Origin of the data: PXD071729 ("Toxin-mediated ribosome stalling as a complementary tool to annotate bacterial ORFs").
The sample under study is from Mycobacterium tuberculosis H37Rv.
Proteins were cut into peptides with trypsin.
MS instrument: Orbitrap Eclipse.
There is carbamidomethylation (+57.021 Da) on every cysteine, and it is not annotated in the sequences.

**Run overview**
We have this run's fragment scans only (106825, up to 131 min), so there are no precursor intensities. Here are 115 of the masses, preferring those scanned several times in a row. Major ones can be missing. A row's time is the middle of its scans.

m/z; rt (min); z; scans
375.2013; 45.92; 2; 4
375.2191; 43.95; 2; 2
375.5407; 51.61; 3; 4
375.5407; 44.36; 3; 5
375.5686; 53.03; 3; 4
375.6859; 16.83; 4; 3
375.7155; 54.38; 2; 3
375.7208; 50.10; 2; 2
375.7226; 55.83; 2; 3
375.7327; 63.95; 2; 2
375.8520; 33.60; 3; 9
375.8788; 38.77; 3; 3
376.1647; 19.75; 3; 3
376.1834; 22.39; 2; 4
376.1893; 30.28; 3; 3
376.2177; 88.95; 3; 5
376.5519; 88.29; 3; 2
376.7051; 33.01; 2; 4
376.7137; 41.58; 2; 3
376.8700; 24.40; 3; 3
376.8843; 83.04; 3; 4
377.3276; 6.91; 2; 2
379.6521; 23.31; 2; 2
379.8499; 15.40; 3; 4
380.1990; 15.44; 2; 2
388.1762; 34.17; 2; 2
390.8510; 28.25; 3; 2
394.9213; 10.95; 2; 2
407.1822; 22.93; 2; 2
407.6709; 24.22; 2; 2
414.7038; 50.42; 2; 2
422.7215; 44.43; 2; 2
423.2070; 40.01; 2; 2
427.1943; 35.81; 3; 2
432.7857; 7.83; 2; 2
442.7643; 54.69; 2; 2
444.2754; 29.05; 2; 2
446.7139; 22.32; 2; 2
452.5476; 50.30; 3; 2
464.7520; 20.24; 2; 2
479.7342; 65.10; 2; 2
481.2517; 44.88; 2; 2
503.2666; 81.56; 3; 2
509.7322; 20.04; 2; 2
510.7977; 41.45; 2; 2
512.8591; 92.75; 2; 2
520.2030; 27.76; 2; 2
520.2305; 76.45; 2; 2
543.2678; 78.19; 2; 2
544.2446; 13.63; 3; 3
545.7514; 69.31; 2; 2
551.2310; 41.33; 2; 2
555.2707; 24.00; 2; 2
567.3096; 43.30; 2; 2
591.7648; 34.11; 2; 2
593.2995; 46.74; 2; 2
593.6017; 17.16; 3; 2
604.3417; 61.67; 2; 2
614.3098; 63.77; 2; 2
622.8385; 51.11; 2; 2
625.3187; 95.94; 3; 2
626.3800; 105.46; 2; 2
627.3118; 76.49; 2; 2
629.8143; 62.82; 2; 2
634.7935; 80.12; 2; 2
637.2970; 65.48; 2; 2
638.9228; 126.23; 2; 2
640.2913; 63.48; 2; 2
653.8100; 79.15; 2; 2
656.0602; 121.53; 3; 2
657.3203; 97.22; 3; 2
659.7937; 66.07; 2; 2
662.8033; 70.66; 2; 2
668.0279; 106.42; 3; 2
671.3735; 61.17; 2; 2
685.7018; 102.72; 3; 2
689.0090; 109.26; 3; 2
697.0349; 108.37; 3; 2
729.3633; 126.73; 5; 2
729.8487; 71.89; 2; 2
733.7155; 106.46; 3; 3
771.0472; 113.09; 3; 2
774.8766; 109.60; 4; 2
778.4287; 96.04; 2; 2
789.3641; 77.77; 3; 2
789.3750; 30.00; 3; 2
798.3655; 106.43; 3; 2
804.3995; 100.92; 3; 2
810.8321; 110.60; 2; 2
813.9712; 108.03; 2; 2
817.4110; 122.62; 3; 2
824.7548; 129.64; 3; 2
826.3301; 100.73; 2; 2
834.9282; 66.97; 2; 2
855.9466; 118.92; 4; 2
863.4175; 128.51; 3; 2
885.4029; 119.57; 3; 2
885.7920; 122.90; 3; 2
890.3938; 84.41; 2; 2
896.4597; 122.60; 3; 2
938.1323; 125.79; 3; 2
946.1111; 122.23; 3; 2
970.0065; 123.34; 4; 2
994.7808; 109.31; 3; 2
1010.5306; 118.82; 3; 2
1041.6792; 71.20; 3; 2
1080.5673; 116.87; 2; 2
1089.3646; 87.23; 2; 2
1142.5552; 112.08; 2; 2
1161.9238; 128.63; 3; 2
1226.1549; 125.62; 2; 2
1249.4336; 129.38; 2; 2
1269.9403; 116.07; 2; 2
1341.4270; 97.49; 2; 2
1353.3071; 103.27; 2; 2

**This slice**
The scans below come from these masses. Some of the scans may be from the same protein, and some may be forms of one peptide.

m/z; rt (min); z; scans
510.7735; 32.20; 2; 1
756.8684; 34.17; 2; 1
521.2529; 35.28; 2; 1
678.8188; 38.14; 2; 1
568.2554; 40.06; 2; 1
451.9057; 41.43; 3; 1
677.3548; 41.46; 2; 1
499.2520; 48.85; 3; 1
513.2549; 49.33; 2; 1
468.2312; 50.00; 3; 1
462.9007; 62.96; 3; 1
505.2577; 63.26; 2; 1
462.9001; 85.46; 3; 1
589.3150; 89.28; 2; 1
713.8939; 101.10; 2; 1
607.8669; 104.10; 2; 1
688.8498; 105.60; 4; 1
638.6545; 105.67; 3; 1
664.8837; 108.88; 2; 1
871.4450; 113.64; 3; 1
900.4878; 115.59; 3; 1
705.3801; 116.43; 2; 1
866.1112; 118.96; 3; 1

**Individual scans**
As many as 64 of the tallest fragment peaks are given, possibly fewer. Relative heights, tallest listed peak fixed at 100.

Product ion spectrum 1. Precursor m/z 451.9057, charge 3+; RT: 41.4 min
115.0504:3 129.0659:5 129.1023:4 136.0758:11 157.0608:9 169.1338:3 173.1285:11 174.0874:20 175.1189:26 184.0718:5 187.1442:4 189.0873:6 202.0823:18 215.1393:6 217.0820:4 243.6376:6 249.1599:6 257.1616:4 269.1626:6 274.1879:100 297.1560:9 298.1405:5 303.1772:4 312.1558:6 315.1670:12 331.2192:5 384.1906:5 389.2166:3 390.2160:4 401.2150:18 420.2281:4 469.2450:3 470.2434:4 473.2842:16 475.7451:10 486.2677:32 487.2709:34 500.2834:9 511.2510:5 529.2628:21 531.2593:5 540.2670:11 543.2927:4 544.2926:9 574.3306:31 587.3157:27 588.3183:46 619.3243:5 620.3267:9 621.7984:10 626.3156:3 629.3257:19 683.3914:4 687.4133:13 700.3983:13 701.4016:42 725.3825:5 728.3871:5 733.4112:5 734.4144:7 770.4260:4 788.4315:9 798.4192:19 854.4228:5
Hits:
* KAAEEPVEVPER, confident, 99%
Protein: Methionine synthase (metH, O33259)
Peak assignments: 175.1189 y1; 315.1670 y5²⁺; 384.1906 y3-NH3; 401.2150 y3; 500.2834 y4; 511.2510 b5-H2O; 529.2628 b5; 626.3156 b6; 629.3257 y5; 725.3825 b7; 854.4228 b8
Likely interfering peptide: NSLTPDVR, 2+, precursor 451.24. Ions: 202.0823 b2; 274.1879 y2; 389.2166 y3; 486.2677 y4; 587.3157 y5; 700.3983 y6

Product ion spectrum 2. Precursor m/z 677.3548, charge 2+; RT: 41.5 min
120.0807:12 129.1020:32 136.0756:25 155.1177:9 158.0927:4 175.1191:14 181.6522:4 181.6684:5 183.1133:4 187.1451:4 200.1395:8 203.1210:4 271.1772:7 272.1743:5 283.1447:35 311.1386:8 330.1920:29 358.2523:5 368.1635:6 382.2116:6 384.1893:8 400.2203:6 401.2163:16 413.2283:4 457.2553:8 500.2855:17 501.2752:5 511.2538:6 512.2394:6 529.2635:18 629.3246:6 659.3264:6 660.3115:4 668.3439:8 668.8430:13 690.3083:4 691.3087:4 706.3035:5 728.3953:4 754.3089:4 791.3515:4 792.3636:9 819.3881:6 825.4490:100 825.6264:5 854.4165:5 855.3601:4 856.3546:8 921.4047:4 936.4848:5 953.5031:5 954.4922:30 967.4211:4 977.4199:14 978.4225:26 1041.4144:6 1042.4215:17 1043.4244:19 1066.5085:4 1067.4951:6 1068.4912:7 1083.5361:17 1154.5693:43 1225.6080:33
The same neutral mass as scan 1, in a different charge state and at about the same time. The peaks in common include scan 1's b5, y1, y3, y4 and y5.
Hits:
* KAAEEPVEVPER, confident, 99%
Protein: Methionine synthase (metH, O33259)
Peak assignments: 158.0927 y1-NH3; 175.1191 y1; 183.1133 b2-NH3; 200.1395 b2; 271.1772 b3; 382.2116 b4-H2O; 384.1893 y3-NH3; 400.2203 b4; 401.2163 y3; 413.2283 y7²⁺; 500.2855 y4; 511.2538 b5-H2O; 512.2394 b5-NH3; 529.2635 b5; 629.3246 y5; 668.8430 p-NH3²⁺; 728.3953 y6; 825.4490 y7; 953.5031 b9; 954.4922 y8; 1066.5085 y9-NH3; 1083.5361 y9; 1154.5693 y10; 1225.6080 y11

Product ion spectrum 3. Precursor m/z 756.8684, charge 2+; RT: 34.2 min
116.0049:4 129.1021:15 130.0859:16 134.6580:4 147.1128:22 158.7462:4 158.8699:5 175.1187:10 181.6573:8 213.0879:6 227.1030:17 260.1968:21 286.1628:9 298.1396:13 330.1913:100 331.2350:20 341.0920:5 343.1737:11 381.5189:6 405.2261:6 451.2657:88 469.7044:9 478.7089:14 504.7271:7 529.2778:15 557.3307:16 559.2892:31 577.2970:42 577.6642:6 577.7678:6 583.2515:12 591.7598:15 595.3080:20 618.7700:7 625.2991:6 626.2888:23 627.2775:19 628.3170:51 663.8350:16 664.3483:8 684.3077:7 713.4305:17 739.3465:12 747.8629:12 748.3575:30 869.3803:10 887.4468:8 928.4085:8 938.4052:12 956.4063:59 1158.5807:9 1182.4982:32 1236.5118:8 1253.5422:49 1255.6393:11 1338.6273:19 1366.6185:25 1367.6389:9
Hits:
* RGEAPDENSPEAIK, confident, 99%
Protein: Methionine synthase (metH, O33259)
Peak assignments: 129.1021 y1-H2O; 130.0859 y1-NH3; 147.1128 y1; 213.0879 internal PD; 227.1030 internal PE; 260.1968 y2; 298.1396 internal EAP; 331.2350 y3; 343.1737 b3; 469.7044 b9-H2O²⁺; 478.7089 b9²⁺; 557.3307 y5; 583.2515 b11-NH3²⁺; 591.7598 b11²⁺; 618.7700 b12-NH3²⁺; 626.2888 b6; 627.2775 b12²⁺; 747.8629 p-H2O²⁺; 748.3575 p-NH3²⁺; 869.3803 b8; 887.4468 y8; 928.4085 a9; 938.4052 b9-H2O; 956.4063 b9; 1182.4982 b11; 1236.5118 b12-NH3; 1253.5422 b12; 1338.6273 y13-H2O; 1366.6185 b13

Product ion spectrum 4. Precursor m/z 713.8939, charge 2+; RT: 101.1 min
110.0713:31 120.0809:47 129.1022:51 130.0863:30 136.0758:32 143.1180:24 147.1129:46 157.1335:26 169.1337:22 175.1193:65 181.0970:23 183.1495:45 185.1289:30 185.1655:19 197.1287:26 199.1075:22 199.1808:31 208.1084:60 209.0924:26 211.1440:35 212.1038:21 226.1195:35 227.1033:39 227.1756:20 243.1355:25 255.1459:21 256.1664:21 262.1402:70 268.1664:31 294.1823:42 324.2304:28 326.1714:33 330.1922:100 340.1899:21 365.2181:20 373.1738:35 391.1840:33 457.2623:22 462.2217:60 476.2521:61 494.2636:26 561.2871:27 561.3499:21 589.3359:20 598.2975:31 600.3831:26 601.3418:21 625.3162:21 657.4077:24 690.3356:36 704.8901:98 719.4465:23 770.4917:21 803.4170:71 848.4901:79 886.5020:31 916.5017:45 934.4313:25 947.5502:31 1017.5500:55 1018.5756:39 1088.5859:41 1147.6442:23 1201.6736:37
Hits:
* QPIATILEVAEDK, confident, 99%
Protein: Methionine synthase (metH, O33259)
Peak assignments: 129.1022 y1-H2O; 130.0863 y1-NH3; 147.1129 y1; 157.1335 internal IA-CO; 183.1495 internal PI-CO; 185.1289 internal IA; 199.1808 internal IL-CO; 208.1084 b2-H2O; 209.0924 b2-NH3; 211.1440 internal PI; 226.1195 b2; 227.1756 internal IL; 243.1355 internal LE; 262.1402 y2; 373.1738 y3-H2O; 391.1840 y3; 462.2217 y4; 494.2636 b5-NH3; 561.2871 y5; 601.3418 y11²⁺; 690.3356 y6; 704.8901 p-H2O²⁺; 719.4465 b7-H2O; 803.4170 y7; 848.4901 b8-H2O; 916.5017 y8; 1017.5500 y9; 1088.5859 y10; 1147.6442 b11-H2O; 1201.6736 y11

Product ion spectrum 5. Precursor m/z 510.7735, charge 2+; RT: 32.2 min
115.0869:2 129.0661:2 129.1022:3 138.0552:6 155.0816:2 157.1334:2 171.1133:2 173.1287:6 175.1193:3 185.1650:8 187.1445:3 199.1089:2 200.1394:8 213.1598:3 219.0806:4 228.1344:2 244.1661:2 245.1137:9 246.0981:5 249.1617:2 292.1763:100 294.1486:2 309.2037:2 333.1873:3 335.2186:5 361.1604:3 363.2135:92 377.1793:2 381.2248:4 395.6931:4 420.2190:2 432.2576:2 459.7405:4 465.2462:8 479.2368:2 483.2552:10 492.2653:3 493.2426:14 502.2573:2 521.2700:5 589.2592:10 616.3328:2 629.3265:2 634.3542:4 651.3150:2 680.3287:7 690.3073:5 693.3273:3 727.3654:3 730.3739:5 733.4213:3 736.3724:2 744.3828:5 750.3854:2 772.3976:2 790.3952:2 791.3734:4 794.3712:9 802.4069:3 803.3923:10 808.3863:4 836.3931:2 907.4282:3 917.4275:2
Hits:
* VLQSAEVM(ox)K, doubtful, 35%
* none of these, leaning, 65%
Protein: Methionine synthase (metH, O33259), if the peptide is right
Peak assignments: 129.1022 y1-H2O; 185.1650 a2; 213.1598 b2; 294.1486 y2; 395.6931 y7-H2O²⁺; 502.2573 p-NH3²⁺; 616.3328 y6-CH4SO; 680.3287 y6; 791.3734 y7-NH3; 808.3863 y7

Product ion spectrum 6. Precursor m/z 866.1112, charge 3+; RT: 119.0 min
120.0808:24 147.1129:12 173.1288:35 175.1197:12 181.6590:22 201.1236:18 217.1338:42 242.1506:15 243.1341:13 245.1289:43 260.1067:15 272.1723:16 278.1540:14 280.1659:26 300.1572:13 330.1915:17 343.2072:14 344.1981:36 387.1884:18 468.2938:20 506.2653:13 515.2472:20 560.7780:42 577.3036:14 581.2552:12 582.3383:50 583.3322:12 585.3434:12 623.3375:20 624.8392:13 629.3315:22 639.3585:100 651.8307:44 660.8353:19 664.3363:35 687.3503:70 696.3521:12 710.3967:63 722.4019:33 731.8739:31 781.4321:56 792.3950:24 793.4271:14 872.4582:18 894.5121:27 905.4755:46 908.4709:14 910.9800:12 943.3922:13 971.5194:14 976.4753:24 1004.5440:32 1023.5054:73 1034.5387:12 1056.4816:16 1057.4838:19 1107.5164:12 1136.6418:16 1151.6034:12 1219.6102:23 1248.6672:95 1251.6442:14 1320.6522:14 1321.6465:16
Hits:
* TVGELFGSGQMQLPFVLQSAEVMK, confident, 99%
Protein: Methionine synthase (metH, O33259)
Peak assignments: 120.0808 immonium F; 147.1129 y1; 173.1288 a2; 201.1236 b2; 278.1540 y2; 300.1572 internal GEL; 344.1981 internal PFV; 387.1884 b4; 506.2653 y4; 577.3036 y5; 585.3434 internal PFVLQ; 624.8392 y11²⁺; 629.3315 b6-H2O; 664.3363 y6; 792.3950 y7; 905.4755 y8; 976.4753 b10; 1004.5440 y9; 1107.5164 b11; 1248.6672 y11
Likely interfering peptide: HGLALMVADDPVTAALELAAGPAAAPR, 3+, precursor 866.80. Ions: 175.1197 y1; 272.1723 y2; 343.2072 y3; 582.3383 y6; 623.3375 b6; 639.3585 y7; 710.3967 y8; 722.4019 b7; 781.4321 y9; 894.5121 y10; 908.4709 b9; 1136.6418 y12; 1219.6102 b12

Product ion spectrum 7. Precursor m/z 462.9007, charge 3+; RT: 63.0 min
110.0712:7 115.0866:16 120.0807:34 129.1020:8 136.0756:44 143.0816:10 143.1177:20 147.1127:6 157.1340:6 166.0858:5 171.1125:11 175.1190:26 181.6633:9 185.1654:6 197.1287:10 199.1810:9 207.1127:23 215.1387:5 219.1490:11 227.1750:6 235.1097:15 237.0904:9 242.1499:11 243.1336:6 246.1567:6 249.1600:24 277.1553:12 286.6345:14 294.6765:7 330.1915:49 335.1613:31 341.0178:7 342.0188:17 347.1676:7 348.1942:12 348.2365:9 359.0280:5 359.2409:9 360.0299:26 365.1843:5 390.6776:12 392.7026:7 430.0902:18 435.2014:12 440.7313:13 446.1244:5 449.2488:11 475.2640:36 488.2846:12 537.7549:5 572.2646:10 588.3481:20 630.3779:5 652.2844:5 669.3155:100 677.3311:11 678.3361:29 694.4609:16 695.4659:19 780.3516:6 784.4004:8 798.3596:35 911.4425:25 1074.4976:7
Hits:
* AAVAYLEPHMER, confident, 99%
Protein: Methionine synthase (metH, O33259)
Peak assignments: 110.0712 immonium H; 115.0866 a2; 136.0756 immonium Y; 143.0816 b2; 175.1190 y1; 242.1499 b3; 286.6345 y4²⁺; 335.1613 y5²⁺; 348.1942 internal AYL; 390.6776 y6-H2O²⁺; 435.2014 y3; 537.7549 y8²⁺; 572.2646 y4; 652.2844 y5-NH3; 669.3155 y5; 780.3516 y6-H2O; 798.3596 y6; 911.4425 y7; 1074.4976 y8

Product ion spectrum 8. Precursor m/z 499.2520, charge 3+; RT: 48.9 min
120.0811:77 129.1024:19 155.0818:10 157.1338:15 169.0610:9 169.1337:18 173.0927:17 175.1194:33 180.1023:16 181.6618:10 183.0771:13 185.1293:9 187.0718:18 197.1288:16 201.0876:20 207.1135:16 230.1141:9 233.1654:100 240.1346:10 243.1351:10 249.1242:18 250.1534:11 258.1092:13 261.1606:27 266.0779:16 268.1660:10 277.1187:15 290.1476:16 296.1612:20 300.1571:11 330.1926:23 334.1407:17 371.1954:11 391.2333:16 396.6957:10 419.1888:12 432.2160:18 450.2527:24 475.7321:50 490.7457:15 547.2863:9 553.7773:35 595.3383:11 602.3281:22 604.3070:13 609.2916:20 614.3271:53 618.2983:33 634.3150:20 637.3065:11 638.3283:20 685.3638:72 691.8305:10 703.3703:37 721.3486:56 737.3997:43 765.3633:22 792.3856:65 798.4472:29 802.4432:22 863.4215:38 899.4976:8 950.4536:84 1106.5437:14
Hits:
* LFEGVSAASSKEDR, confident, 99%
Protein: Methionine synthase (metH, O33259)
Peak assignments: 120.0811 immonium F; 169.0610 internal EG-H2O; 175.1194 y1; 187.0718 internal EG; 230.1141 internal SAA; 233.1654 a2; 249.1242 internal FE-CO; 261.1606 b2; 277.1187 internal FE; 290.1476 y2; 334.1407 internal FEG; 396.6957 y7²⁺; 419.1888 y3; 432.2160 y8²⁺; 475.7321 y9²⁺; 547.2863 y4; 553.7773 y11²⁺; 609.2916 y12-H2O²⁺; 618.2983 y12²⁺; 634.3150 y5; 691.8305 y13²⁺; 721.3486 y6; 792.3856 y7; 863.4215 y8; 950.4536 y9; 1106.5437 y11
Likely interfering peptide: VPVVDTNVR, 2+, precursor 499.79. Ions: 197.1288 b2; 604.3070 y5; 703.3703 y6; 802.4432 y7; 899.4976 y8

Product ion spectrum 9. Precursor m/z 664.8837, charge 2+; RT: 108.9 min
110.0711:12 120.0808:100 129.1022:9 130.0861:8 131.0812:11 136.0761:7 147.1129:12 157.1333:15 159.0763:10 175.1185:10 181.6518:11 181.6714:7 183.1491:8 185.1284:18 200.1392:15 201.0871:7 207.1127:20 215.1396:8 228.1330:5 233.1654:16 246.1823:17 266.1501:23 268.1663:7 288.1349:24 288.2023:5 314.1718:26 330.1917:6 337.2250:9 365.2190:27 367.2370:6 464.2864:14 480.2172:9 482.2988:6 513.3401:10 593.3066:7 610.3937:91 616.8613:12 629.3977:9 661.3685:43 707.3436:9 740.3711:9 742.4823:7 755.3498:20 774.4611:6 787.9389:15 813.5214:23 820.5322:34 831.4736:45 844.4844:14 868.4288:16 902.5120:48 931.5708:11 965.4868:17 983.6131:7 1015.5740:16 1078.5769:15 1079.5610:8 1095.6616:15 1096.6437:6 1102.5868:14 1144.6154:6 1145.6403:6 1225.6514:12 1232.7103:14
Hits:
* LAELAGLPLFER, confident, 99%
Protein: Methionine synthase (metH, O33259)
Peak assignments: 120.0808 immonium F; 157.1333 a2; 175.1185 y1; 185.1284 b2; 268.1663 internal GLP; 314.1718 b3; 661.3685 y5; 774.4611 y6; 831.4736 y7; 902.5120 y8
Likely interfering peptide: ASFLDQVHFQPLPPAVVK, 3+, precursor 665.04. Ions: 147.1129 y1; 159.0763 b2; 246.1823 y2; 513.3401 y5; 610.3937 y6; 820.5322 y8; 1095.6616 y10; 1232.7103 y11

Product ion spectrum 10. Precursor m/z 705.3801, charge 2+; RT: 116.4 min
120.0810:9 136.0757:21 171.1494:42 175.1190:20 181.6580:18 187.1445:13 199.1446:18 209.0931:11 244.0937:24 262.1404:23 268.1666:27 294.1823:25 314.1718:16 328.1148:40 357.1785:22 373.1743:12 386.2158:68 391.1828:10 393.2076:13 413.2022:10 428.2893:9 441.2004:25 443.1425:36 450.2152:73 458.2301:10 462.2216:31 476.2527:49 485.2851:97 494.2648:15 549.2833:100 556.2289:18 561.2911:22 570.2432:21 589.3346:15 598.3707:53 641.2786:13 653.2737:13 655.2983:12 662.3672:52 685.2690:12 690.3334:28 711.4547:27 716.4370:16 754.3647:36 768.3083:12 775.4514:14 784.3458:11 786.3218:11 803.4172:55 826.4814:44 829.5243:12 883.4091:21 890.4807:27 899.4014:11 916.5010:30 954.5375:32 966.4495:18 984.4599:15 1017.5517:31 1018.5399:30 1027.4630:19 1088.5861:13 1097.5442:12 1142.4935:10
Against scan 4, the neutral mass is about 17.03 Da lighter. The peaks in common include that scan's y3, y4, y5, y6, y7, y8, y9 and y10. Moved by the same mass: scan 4's b2 to 209.0931.
Hits:
* (pyro)-QPIATILEVAEDK, confident, 99%
Protein: Methionine synthase (metH, O33259)
Peak assignments: 209.0931 b2; 262.1404 y2; 294.1823 a3; 373.1743 y3-H2O; 391.1828 y3; 462.2216 y4; 476.2527 b5-H2O; 494.2648 b5; 561.2911 y5; 589.3346 b6-H2O; 690.3334 y6; 803.4172 y7; 916.5010 y8; 1017.5517 y9; 1088.5861 y10
Likely interfering peptide: VVDPDDIETLQDLIVGAM(ox)R, 3+, precursor 705.69. Ions: 175.1190 y1; 199.1446 b2; 314.1718 b3; 450.2152 y4; 549.2833 y5; 641.2786 b6; 662.3672 y6; 754.3647 b7; 775.4514 y7; 883.4091 b8; 890.4807 y8; 984.4599 b9; 1018.5399 y9; 1097.5442 b10

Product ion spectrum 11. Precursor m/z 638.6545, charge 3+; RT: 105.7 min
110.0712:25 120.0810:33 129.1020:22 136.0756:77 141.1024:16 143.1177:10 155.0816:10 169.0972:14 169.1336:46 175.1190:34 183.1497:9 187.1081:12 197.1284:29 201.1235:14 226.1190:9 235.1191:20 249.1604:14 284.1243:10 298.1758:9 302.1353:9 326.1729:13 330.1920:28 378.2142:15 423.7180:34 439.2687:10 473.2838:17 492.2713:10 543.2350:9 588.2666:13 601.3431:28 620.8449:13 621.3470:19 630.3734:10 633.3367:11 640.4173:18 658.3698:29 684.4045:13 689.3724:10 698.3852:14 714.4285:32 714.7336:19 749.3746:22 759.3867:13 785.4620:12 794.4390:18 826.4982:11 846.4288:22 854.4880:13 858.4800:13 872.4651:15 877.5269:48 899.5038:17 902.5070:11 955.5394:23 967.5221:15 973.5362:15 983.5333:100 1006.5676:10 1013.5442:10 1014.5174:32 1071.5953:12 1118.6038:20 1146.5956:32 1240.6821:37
Hits:
* SDVAADIEVPAPPFWGSR, fairly confident, 90%
Protein: Methionine synthase (metH, O33259)
Peak assignments: 120.0810 immonium F; 175.1190 y1; 284.1243 b3-H2O; 302.1353 b3; 423.7180 y7²⁺; 749.3746 y6; 846.4288 y7; 1014.5174 y9

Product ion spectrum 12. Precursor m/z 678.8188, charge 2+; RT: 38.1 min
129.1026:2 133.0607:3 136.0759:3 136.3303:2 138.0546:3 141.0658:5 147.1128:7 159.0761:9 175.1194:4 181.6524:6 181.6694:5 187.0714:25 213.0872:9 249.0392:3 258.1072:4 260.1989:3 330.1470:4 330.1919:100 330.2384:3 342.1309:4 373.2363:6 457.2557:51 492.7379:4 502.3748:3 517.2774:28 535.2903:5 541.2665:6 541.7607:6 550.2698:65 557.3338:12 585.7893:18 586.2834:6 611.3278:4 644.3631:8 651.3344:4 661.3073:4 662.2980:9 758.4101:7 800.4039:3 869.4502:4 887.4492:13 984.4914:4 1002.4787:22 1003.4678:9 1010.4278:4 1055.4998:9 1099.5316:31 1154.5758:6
Relative to scan 3, this peptide measures about 156.10 Da lighter. Shared peaks include that scan's y1, y2, y5 and y8. Moved by the same mass: that scan's b3 to 187.0714 (b2 here).
Hits:
* GEAPDENSPEAIK, confident, 99%
Protein: Methionine synthase (metH, O33259)
Peak assignments: 129.1026 y1-H2O; 147.1128 y1; 159.0761 a2; 187.0714 b2; 213.0872 internal PD; 258.1072 b3; 260.1989 y2; 342.1309 internal PDE; 492.7379 y9-H2O²⁺; 541.2665 y10-H2O²⁺; 541.7607 y10-NH3²⁺; 550.2698 y10²⁺; 557.3338 y5; 585.7893 y11²⁺; 644.3631 y6; 758.4101 y7; 869.4502 y8-H2O; 887.4492 y8; 1002.4787 y9; 1099.5316 y10

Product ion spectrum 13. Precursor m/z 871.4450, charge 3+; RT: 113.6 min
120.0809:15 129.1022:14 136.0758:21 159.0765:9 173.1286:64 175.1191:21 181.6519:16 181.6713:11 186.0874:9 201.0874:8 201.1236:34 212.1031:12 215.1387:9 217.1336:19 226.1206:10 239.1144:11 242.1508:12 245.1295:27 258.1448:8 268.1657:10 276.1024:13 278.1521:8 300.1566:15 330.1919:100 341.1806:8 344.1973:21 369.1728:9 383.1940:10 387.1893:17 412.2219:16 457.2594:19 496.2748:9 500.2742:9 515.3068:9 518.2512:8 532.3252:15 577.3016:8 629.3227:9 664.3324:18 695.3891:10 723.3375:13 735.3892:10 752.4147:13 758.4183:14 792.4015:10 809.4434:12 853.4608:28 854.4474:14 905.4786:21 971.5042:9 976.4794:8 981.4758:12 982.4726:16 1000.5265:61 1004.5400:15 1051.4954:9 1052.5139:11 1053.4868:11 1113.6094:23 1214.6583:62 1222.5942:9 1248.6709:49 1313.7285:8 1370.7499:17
Relative to scan 6, the neutral mass is about 16.00 Da heavier. Shared peaks include that scan's b10, y2, y5, y6, y7, y8, y9 and y11.
Hits:
* TVGELFGSGQM(ox)QLPFVLQSAEVMK, confident, 99%
Protein: Methionine synthase (metH, O33259)
Peak assignments: 120.0809 immonium F; 129.1022 y1-H2O; 173.1286 a2; 201.1236 b2; 258.1448 b3; 278.1521 y2; 300.1566 internal GEL; 344.1973 internal PFV; 369.1728 b4-H2O; 387.1893 b4; 500.2742 b5; 577.3016 y5; 629.3227 b6-H2O; 664.3324 y6; 792.4015 y7; 905.4786 y8; 976.4794 b10; 1004.5400 y9; 1248.6709 y11
Likely interfering peptide: TVATGVTIFTGYPFLR, 2+, precursor 871.98. Ions: 175.1191 y1; 532.3252 y4; 695.3891 y5; 752.4147 y6; 853.4608 y7; 1000.5265 y8; 1113.6094 y9; 1214.6583 y10; 1313.7285 y11; 1370.7499 y12

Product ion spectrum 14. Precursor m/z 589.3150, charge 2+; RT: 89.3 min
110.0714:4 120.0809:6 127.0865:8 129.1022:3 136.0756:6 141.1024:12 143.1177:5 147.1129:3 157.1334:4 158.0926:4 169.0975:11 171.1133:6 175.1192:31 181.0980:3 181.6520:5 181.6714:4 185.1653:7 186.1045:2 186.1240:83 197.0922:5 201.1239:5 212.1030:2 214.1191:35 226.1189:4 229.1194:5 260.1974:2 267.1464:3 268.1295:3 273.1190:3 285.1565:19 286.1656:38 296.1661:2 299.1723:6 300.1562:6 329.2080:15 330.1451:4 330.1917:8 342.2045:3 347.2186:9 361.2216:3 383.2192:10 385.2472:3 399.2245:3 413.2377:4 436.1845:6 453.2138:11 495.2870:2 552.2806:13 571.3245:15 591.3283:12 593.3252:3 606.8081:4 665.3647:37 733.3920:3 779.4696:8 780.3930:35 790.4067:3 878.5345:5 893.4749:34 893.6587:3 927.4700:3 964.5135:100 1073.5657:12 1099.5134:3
Hits:
* NVALDLVYDR, confident, 99%
Protein: Methionine synthase (metH, O33259)
Peak assignments: 136.0756 immonium Y; 143.1177 internal VA-CO; 158.0926 y1-NH3; 171.1133 internal VA; 175.1192 y1; 186.1240 a2; 197.0922 b2-NH3; 201.1239 internal LD-CO; 214.1191 b2; 229.1194 internal LD; 267.1464 b3-H2O; 268.1295 b3-NH3; 273.1190 y2-NH3; 285.1565 b3; 300.1562 internal ALD; 342.2045 internal LDL; 399.2245 internal VALD; 413.2377 internal ALDL; 436.1845 y3-NH3; 453.2138 y3; 552.2806 y4; 665.3647 y5; 780.3930 y6; 893.4749 y7; 964.5135 y8

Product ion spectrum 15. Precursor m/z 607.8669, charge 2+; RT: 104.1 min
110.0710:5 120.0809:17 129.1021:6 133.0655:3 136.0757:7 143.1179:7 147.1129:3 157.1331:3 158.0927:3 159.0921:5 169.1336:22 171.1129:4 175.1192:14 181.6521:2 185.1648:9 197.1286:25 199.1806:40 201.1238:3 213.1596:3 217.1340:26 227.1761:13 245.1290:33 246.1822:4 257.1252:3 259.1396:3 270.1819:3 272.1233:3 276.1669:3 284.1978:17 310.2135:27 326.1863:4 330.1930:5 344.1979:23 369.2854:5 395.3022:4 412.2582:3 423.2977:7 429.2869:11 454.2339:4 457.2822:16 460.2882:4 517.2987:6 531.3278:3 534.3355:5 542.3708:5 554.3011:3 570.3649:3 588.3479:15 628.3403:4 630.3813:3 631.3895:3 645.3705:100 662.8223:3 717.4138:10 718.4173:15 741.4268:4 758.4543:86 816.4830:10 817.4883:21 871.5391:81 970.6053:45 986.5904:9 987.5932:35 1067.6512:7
Hits:
* FPVLLGGAALTR, confident, 99%
Protein: Methionine synthase (metH, O33259)
Peak assignments: 120.0809 immonium F; 143.1179 internal LG-CO; 158.0927 y1-NH3; 169.1336 internal PV-CO; 171.1129 internal LG; 175.1192 y1; 185.1648 internal VL-CO; 197.1286 internal PV; 213.1596 internal VL; 217.1340 a2; 245.1290 b2; 257.1252 internal GGAA; 259.1396 y2-NH3; 276.1669 y2; 310.2135 internal PVL; 326.1863 b3-H2O; 344.1979 b3; 423.2977 internal PVLL; 429.2869 a4; 457.2822 b4; 460.2882 y4; 531.3278 y5; 534.3355 y11²⁺; 542.3708 a5; 570.3649 b5; 588.3479 y6; 628.3403 y7-NH3; 645.3705 y7; 741.4268 y8-NH3; 758.4543 y8; 871.5391 y9; 970.6053 y10; 1067.6512 y11
Likely interfering peptide: LIGIVSIGDVVK, 2+, precursor 606.88. Ions: 147.1129 y1; 227.1761 b2; 246.1822 y2; 284.1978 b3; 517.2987 y5; 630.3813 y6; 717.4138 y7; 816.4830 y8; 986.5904 y10

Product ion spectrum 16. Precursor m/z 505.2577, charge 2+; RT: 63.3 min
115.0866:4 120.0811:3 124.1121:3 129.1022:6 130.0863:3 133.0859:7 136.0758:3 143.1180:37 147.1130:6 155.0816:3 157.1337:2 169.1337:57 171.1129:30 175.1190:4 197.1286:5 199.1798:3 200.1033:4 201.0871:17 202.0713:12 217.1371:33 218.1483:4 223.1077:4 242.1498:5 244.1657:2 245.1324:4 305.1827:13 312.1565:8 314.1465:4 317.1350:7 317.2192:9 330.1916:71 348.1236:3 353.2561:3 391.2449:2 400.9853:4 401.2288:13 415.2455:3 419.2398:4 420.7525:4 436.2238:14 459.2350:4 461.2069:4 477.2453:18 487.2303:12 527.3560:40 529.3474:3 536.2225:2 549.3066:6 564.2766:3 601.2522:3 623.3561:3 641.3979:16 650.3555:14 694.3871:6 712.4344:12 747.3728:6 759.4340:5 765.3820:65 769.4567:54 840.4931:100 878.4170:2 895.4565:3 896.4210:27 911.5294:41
Hits:
* LMDTIMSAK, confident, 99%
Protein: Methionine synthase (metH, O33259)
Peak assignments: 129.1022 y1-H2O; 130.0863 y1-NH3; 147.1130 y1; 217.1371 a2; 218.1483 y2; 245.1324 b2; 305.1827 y3; 348.1236 internal MDT; 436.2238 y4; 461.2069 b4; 549.3066 y5; 650.3555 y6; 747.3728 y7-H2O; 765.3820 y7; 878.4170 y8-H2O; 896.4210 y8

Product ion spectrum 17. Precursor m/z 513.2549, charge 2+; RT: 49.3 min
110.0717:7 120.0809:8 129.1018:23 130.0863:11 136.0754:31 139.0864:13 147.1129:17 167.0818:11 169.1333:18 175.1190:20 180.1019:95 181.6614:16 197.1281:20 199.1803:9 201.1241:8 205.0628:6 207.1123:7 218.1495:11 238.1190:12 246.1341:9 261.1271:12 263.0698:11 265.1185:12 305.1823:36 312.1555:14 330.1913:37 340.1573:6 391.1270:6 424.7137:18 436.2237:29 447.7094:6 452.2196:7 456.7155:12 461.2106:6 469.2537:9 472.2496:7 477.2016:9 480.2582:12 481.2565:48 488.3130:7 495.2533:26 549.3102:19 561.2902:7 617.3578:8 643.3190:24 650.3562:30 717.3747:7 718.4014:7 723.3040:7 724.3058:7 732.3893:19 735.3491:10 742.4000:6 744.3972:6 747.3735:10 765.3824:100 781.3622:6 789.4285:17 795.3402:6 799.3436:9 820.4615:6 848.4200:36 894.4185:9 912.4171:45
Compared with scan 16, the neutral mass is about 15.99 Da heavier. Shared peaks include that scan's y1, y2, y3, y4, y5, y6 and y7. Moved by the same mass: scan 16's b2 to 261.1271, b4 to 477.2016, y8 to 912.4171.
Hits:
* LM(ox)DTIMSAK, confident, 99%
Protein: Methionine synthase (metH, O33259)
Peak assignments: 129.1018 y1-H2O; 130.0863 y1-NH3; 147.1129 y1; 197.1281 b2-CH4SO; 201.1241 y2-NH3; 218.1495 y2; 261.1271 b2; 305.1823 y3; 312.1555 b3-CH4SO; 424.7137 y8-CH4SO²⁺; 436.2237 y4; 447.7094 y8-H2O²⁺; 456.7155 y8²⁺; 461.2106 internal DTIM; 477.2016 b4; 481.2565 p-CH4SO²⁺; 549.3102 y5; 650.3562 y6; 747.3735 y7-H2O; 765.3824 y7; 848.4200 y8-CH4SO; 912.4171 y8

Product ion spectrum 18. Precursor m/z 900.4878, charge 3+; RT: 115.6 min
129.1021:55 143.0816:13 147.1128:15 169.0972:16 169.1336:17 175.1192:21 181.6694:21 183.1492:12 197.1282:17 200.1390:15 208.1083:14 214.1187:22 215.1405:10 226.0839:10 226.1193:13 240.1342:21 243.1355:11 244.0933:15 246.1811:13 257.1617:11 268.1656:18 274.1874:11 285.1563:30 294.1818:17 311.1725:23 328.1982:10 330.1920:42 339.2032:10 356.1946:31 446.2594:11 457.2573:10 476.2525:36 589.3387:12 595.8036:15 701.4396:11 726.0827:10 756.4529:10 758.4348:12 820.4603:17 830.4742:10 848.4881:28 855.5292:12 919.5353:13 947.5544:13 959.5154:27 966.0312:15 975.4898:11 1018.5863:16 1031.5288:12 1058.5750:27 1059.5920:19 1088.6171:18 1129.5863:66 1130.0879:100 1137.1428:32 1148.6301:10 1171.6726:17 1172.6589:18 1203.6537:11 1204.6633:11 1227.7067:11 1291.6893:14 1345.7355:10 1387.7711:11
Hits:
* QPIATILEVAEDKSADVVGM(ox)SGLLVK, fairly confident, 90%
Protein: Methionine synthase (metH, O33259)
Peak assignments: 129.1021 y1-H2O; 147.1128 y1; 208.1083 b2-H2O; 226.1193 b2; 246.1811 y2; 339.2032 b3; 820.4603 y8; 848.4881 b8-H2O; 855.5292 y9-CH4SO; 919.5353 y9; 947.5544 b9-H2O; 1148.6301 b11-NH3; 1204.6633 y12; 1291.6893 y13

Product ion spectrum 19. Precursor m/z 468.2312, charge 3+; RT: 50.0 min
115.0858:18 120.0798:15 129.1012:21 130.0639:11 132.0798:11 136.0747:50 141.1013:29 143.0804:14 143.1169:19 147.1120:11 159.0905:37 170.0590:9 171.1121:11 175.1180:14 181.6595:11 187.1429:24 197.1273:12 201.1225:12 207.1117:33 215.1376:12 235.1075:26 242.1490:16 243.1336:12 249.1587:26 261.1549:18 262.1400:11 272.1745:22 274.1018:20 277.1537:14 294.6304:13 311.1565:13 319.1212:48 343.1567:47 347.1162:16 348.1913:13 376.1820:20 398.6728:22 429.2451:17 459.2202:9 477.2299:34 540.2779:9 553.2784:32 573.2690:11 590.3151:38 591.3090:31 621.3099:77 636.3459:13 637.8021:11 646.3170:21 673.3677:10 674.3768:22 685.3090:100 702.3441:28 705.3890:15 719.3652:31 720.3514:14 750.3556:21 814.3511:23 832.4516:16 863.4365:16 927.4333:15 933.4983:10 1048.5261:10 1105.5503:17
Relative to scan 7, this peptide measures about 15.99 Da heavier. Shared peaks include scan 7's b2, b3 and y1. Shifted by that mass, divided by the ion's charge: that scan's y4²⁺ to 294.6304, y5 to 685.3090, y5²⁺ to 343.1567, y6 to 814.3511, y7 to 927.4333.
Hits:
* AAVAYLEPHM(ox)ER, confident, 99%
Protein: Methionine synthase (metH, O33259)
Peak assignments: 115.0858 a2; 136.0747 immonium Y; 143.0804 b2; 175.1180 y1; 242.1490 b3; 294.6304 y4²⁺; 311.1565 y5-CH4SO²⁺; 343.1567 y5²⁺; 348.1913 internal AYL; 398.6728 y6-H2O²⁺; 477.2299 internal AYLE; 621.3099 y5-CH4SO; 685.3090 y5; 750.3556 y6-CH4SO; 814.3511 y6; 863.4365 y7-CH4SO; 927.4333 y7
Likely interfering peptide: IWGDTLQSNKDK, 3+, precursor 468.91. Ions: 147.1120 y1; 262.1400 y2; 573.2690 b5; 591.3090 y5; 719.3652 y6; 832.4516 y7; 933.4983 y8; 1048.5261 y9; 1105.5503 y10

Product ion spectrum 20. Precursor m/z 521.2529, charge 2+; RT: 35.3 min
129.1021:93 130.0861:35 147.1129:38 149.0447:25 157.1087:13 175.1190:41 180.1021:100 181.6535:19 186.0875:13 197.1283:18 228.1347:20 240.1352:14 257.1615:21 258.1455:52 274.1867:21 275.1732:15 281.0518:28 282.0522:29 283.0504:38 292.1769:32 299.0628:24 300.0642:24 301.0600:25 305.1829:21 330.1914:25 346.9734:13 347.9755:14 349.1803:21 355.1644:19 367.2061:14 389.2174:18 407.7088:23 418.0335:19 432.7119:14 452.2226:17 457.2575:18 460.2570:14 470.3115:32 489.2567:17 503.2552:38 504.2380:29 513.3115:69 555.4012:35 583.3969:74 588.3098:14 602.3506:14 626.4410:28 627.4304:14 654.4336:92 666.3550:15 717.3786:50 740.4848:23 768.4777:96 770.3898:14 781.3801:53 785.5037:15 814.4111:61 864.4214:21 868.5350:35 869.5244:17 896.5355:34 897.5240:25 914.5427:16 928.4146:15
Compared with scan 17, the neutral mass is about 16.00 Da heavier. Recurring here: scan 17's y1 and y3. Shifted by that mass: scan 17's y4 to 452.2226, y6 to 666.3550, y7 to 781.3801, y8 to 928.4146.
Hits:
* LM(ox)DTIM(ox)SAK, fairly confident, 90%
Protein: Methionine synthase (metH, O33259)
Peak assignments: 129.1021 y1-H2O; 130.0861 y1-NH3; 147.1129 y1; 197.1283 b2-CH4SO; 305.1829 y3; 452.2226 y4; 489.2567 p-CH4SO²⁺; 602.3506 y6-CH4SO; 666.3550 y6; 717.3786 y7-CH4SO; 781.3801 y7; 864.4214 y8-CH4SO; 928.4146 y8

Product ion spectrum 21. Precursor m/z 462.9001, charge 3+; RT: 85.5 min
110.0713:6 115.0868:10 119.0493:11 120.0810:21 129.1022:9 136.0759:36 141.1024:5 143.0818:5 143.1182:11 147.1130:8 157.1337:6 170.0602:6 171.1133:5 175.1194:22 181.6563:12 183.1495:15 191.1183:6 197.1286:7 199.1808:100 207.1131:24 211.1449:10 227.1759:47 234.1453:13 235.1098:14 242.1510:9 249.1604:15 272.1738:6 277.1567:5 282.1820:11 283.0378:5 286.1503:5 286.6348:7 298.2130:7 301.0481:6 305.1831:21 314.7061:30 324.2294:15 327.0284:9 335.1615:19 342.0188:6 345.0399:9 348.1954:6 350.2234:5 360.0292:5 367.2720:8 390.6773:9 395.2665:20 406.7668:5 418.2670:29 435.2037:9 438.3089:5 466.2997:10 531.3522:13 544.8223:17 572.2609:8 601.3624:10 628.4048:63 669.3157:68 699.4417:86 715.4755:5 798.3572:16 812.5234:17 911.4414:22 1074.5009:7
The same precursor as scan 7, but 22 min later. Recurring here: that scan's y3, y4, y4²⁺, y5, y5²⁺, y6, y7 and y8.
Hits:
* AAVAYLEPHMER, confident, 99%
Protein: Methionine synthase (metH, O33259)
Peak assignments: 110.0713 immonium H; 115.0868 a2; 136.0759 immonium Y; 143.0818 b2; 175.1194 y1; 242.1510 b3; 286.1503 y2-H2O; 286.6348 y4²⁺; 335.1615 y5²⁺; 348.1954 internal AYL; 390.6773 y6-H2O²⁺; 435.2037 y3; 572.2609 y4; 669.3157 y5; 798.3572 y6; 911.4414 y7; 1074.5009 y8
Likely interfering peptide: LLAPILASK, 2+, precursor 463.31. Ions: 147.1130 y1; 227.1759 b2; 234.1453 y2; 298.2130 b3; 305.1831 y3; 395.2665 b4; 418.2670 y4; 531.3522 y5; 628.4048 y6; 699.4417 y7; 812.5234 y8

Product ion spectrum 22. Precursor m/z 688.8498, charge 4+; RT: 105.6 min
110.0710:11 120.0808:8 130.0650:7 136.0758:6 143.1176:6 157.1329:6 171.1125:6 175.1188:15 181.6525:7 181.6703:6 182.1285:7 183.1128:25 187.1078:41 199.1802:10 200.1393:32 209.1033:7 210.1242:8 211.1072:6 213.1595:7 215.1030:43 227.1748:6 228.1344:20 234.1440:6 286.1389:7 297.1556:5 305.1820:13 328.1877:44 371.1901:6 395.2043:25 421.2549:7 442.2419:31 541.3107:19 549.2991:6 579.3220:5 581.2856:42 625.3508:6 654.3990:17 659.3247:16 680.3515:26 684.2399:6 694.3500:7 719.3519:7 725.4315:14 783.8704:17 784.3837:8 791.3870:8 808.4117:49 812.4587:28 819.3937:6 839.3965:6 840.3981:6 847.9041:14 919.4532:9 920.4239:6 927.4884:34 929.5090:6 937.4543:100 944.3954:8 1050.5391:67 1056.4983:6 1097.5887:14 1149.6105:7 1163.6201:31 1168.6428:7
Hits:
* QVLNSVFLHECQEAGLDSAIVHASK, confident, 99%
Protein: Methionine synthase (metH, O33259)
Peak assignments: 110.0710 immonium H; 120.0808 immonium F; 200.1393 a2; 210.1242 b2-H2O; 211.1072 b2-NH3; 228.1344 b2; 234.1440 y2; 286.1389 internal GLD; 305.1820 y3; 371.1901 internal EAGL; 421.2549 internal AIVH; 442.2419 y4; 541.3107 y5; 549.2991 y11²⁺; 654.3990 y6; 719.3519 b12-H2O²⁺; 725.4315 y7; 783.8704 b13-H2O²⁺; 784.3837 y15-H2O²⁺; 812.4587 y8; 819.3937 b14-H2O²⁺; 847.9041 b15-H2O²⁺; 927.4884 y9; 1056.4983 y19²⁺; 1097.5887 y11; 1149.6105 b10-H2O; 1168.6428 y12
Likely interfering peptide: DVLLEQVWGYR, 2+, precursor 689.36. Ions: 175.1188 y1; 215.1030 b2; 328.1877 b3; 395.2043 y3; 581.2856 y4; 680.3515 y5; 808.4117 y6; 937.4543 y7; 1050.5391 y8; 1163.6201 y9

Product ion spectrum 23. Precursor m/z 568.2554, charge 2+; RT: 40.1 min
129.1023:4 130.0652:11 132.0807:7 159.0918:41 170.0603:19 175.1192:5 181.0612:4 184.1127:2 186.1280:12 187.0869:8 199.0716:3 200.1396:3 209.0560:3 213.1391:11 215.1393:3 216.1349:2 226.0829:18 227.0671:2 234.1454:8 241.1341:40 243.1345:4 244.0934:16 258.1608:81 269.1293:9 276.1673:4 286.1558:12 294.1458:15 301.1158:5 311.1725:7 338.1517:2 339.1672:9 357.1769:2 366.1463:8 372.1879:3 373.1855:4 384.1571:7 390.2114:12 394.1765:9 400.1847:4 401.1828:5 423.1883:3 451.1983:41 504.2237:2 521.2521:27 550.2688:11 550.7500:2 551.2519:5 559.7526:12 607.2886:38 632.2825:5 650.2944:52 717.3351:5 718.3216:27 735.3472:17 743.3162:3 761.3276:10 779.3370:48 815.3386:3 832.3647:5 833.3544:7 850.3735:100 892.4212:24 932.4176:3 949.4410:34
Hits:
* ENLEEMNTR, confident, 99%
Protein: Methionine synthase (metH, O33259)
Peak assignments: 175.1192 y1; 226.0829 b2-H2O; 227.0671 b2-NH3; 244.0934 b2; 276.1673 y2; 339.1672 b3-H2O; 357.1769 b3; 373.1855 y3-NH3; 390.2114 y3; 504.2237 y4-NH3; 521.2521 y4; 632.2825 y5-H2O; 650.2944 y5; 761.3276 y6-H2O; 779.3370 y6; 892.4212 y7
Likely interfering peptide: WVDQGVGCSK, 2+, precursor 568.26. Ions: 234.1454 y2; 286.1558 b2; 394.1765 y3; 401.1828 b3; 451.1983 y4; 550.2688 y5; 607.2886 y6; 735.3472 y7; 850.3735 y8; 949.4410 y9

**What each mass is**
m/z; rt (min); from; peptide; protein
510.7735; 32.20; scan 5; VLQSAEVM(ox)K (only a guess); metH, if the peptide is right
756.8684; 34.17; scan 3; RGEAPDENSPEAIK; metH
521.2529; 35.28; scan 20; LM(ox)DTIM(ox)SAK; metH
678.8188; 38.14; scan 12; GEAPDENSPEAIK; metH
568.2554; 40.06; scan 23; ENLEEMNTR; metH
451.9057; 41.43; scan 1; KAAEEPVEVPER; metH
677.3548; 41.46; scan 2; KAAEEPVEVPER; metH
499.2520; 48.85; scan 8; LFEGVSAASSKEDR; metH
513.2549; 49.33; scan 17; LM(ox)DTIMSAK; metH
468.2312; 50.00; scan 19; AAVAYLEPHM(ox)ER; metH
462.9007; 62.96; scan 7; AAVAYLEPHMER; metH
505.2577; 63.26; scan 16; LMDTIMSAK; metH
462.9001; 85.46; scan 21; AAVAYLEPHMER; metH
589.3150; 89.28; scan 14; NVALDLVYDR; metH
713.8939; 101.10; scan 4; QPIATILEVAEDK; metH
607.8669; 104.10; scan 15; FPVLLGGAALTR; metH
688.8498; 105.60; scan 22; QVLNSVFLHECQEAGLDSAIVHASK; metH
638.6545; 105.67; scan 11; SDVAADIEVPAPPFWGSR; metH
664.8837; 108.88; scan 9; LAELAGLPLFER; metH
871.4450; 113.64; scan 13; TVGELFGSGQM(ox)QLPFVLQSAEVMK; metH
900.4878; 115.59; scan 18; QPIATILEVAEDKSADVVGM(ox)SGLLVK; metH
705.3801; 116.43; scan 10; (pyro)-QPIATILEVAEDK; metH
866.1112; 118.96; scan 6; TVGELFGSGQMQLPFVLQSAEVMK; metH

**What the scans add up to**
- Scans 1, 2, 3, 4, 6, 7, 8, 9, 10, 11, 12, 13, 14, 15, 16, 17, 18, 19, 20, 21, 22 and 23: 15 peptides of Methionine synthase (metH, O33259). These scans cover residues 562-586, 599-608, 622-647, 687-722, 767-792, 799-807, 813-824, 851-873 and 896-925 of its 1192 residues. Scan 5 may belong here too.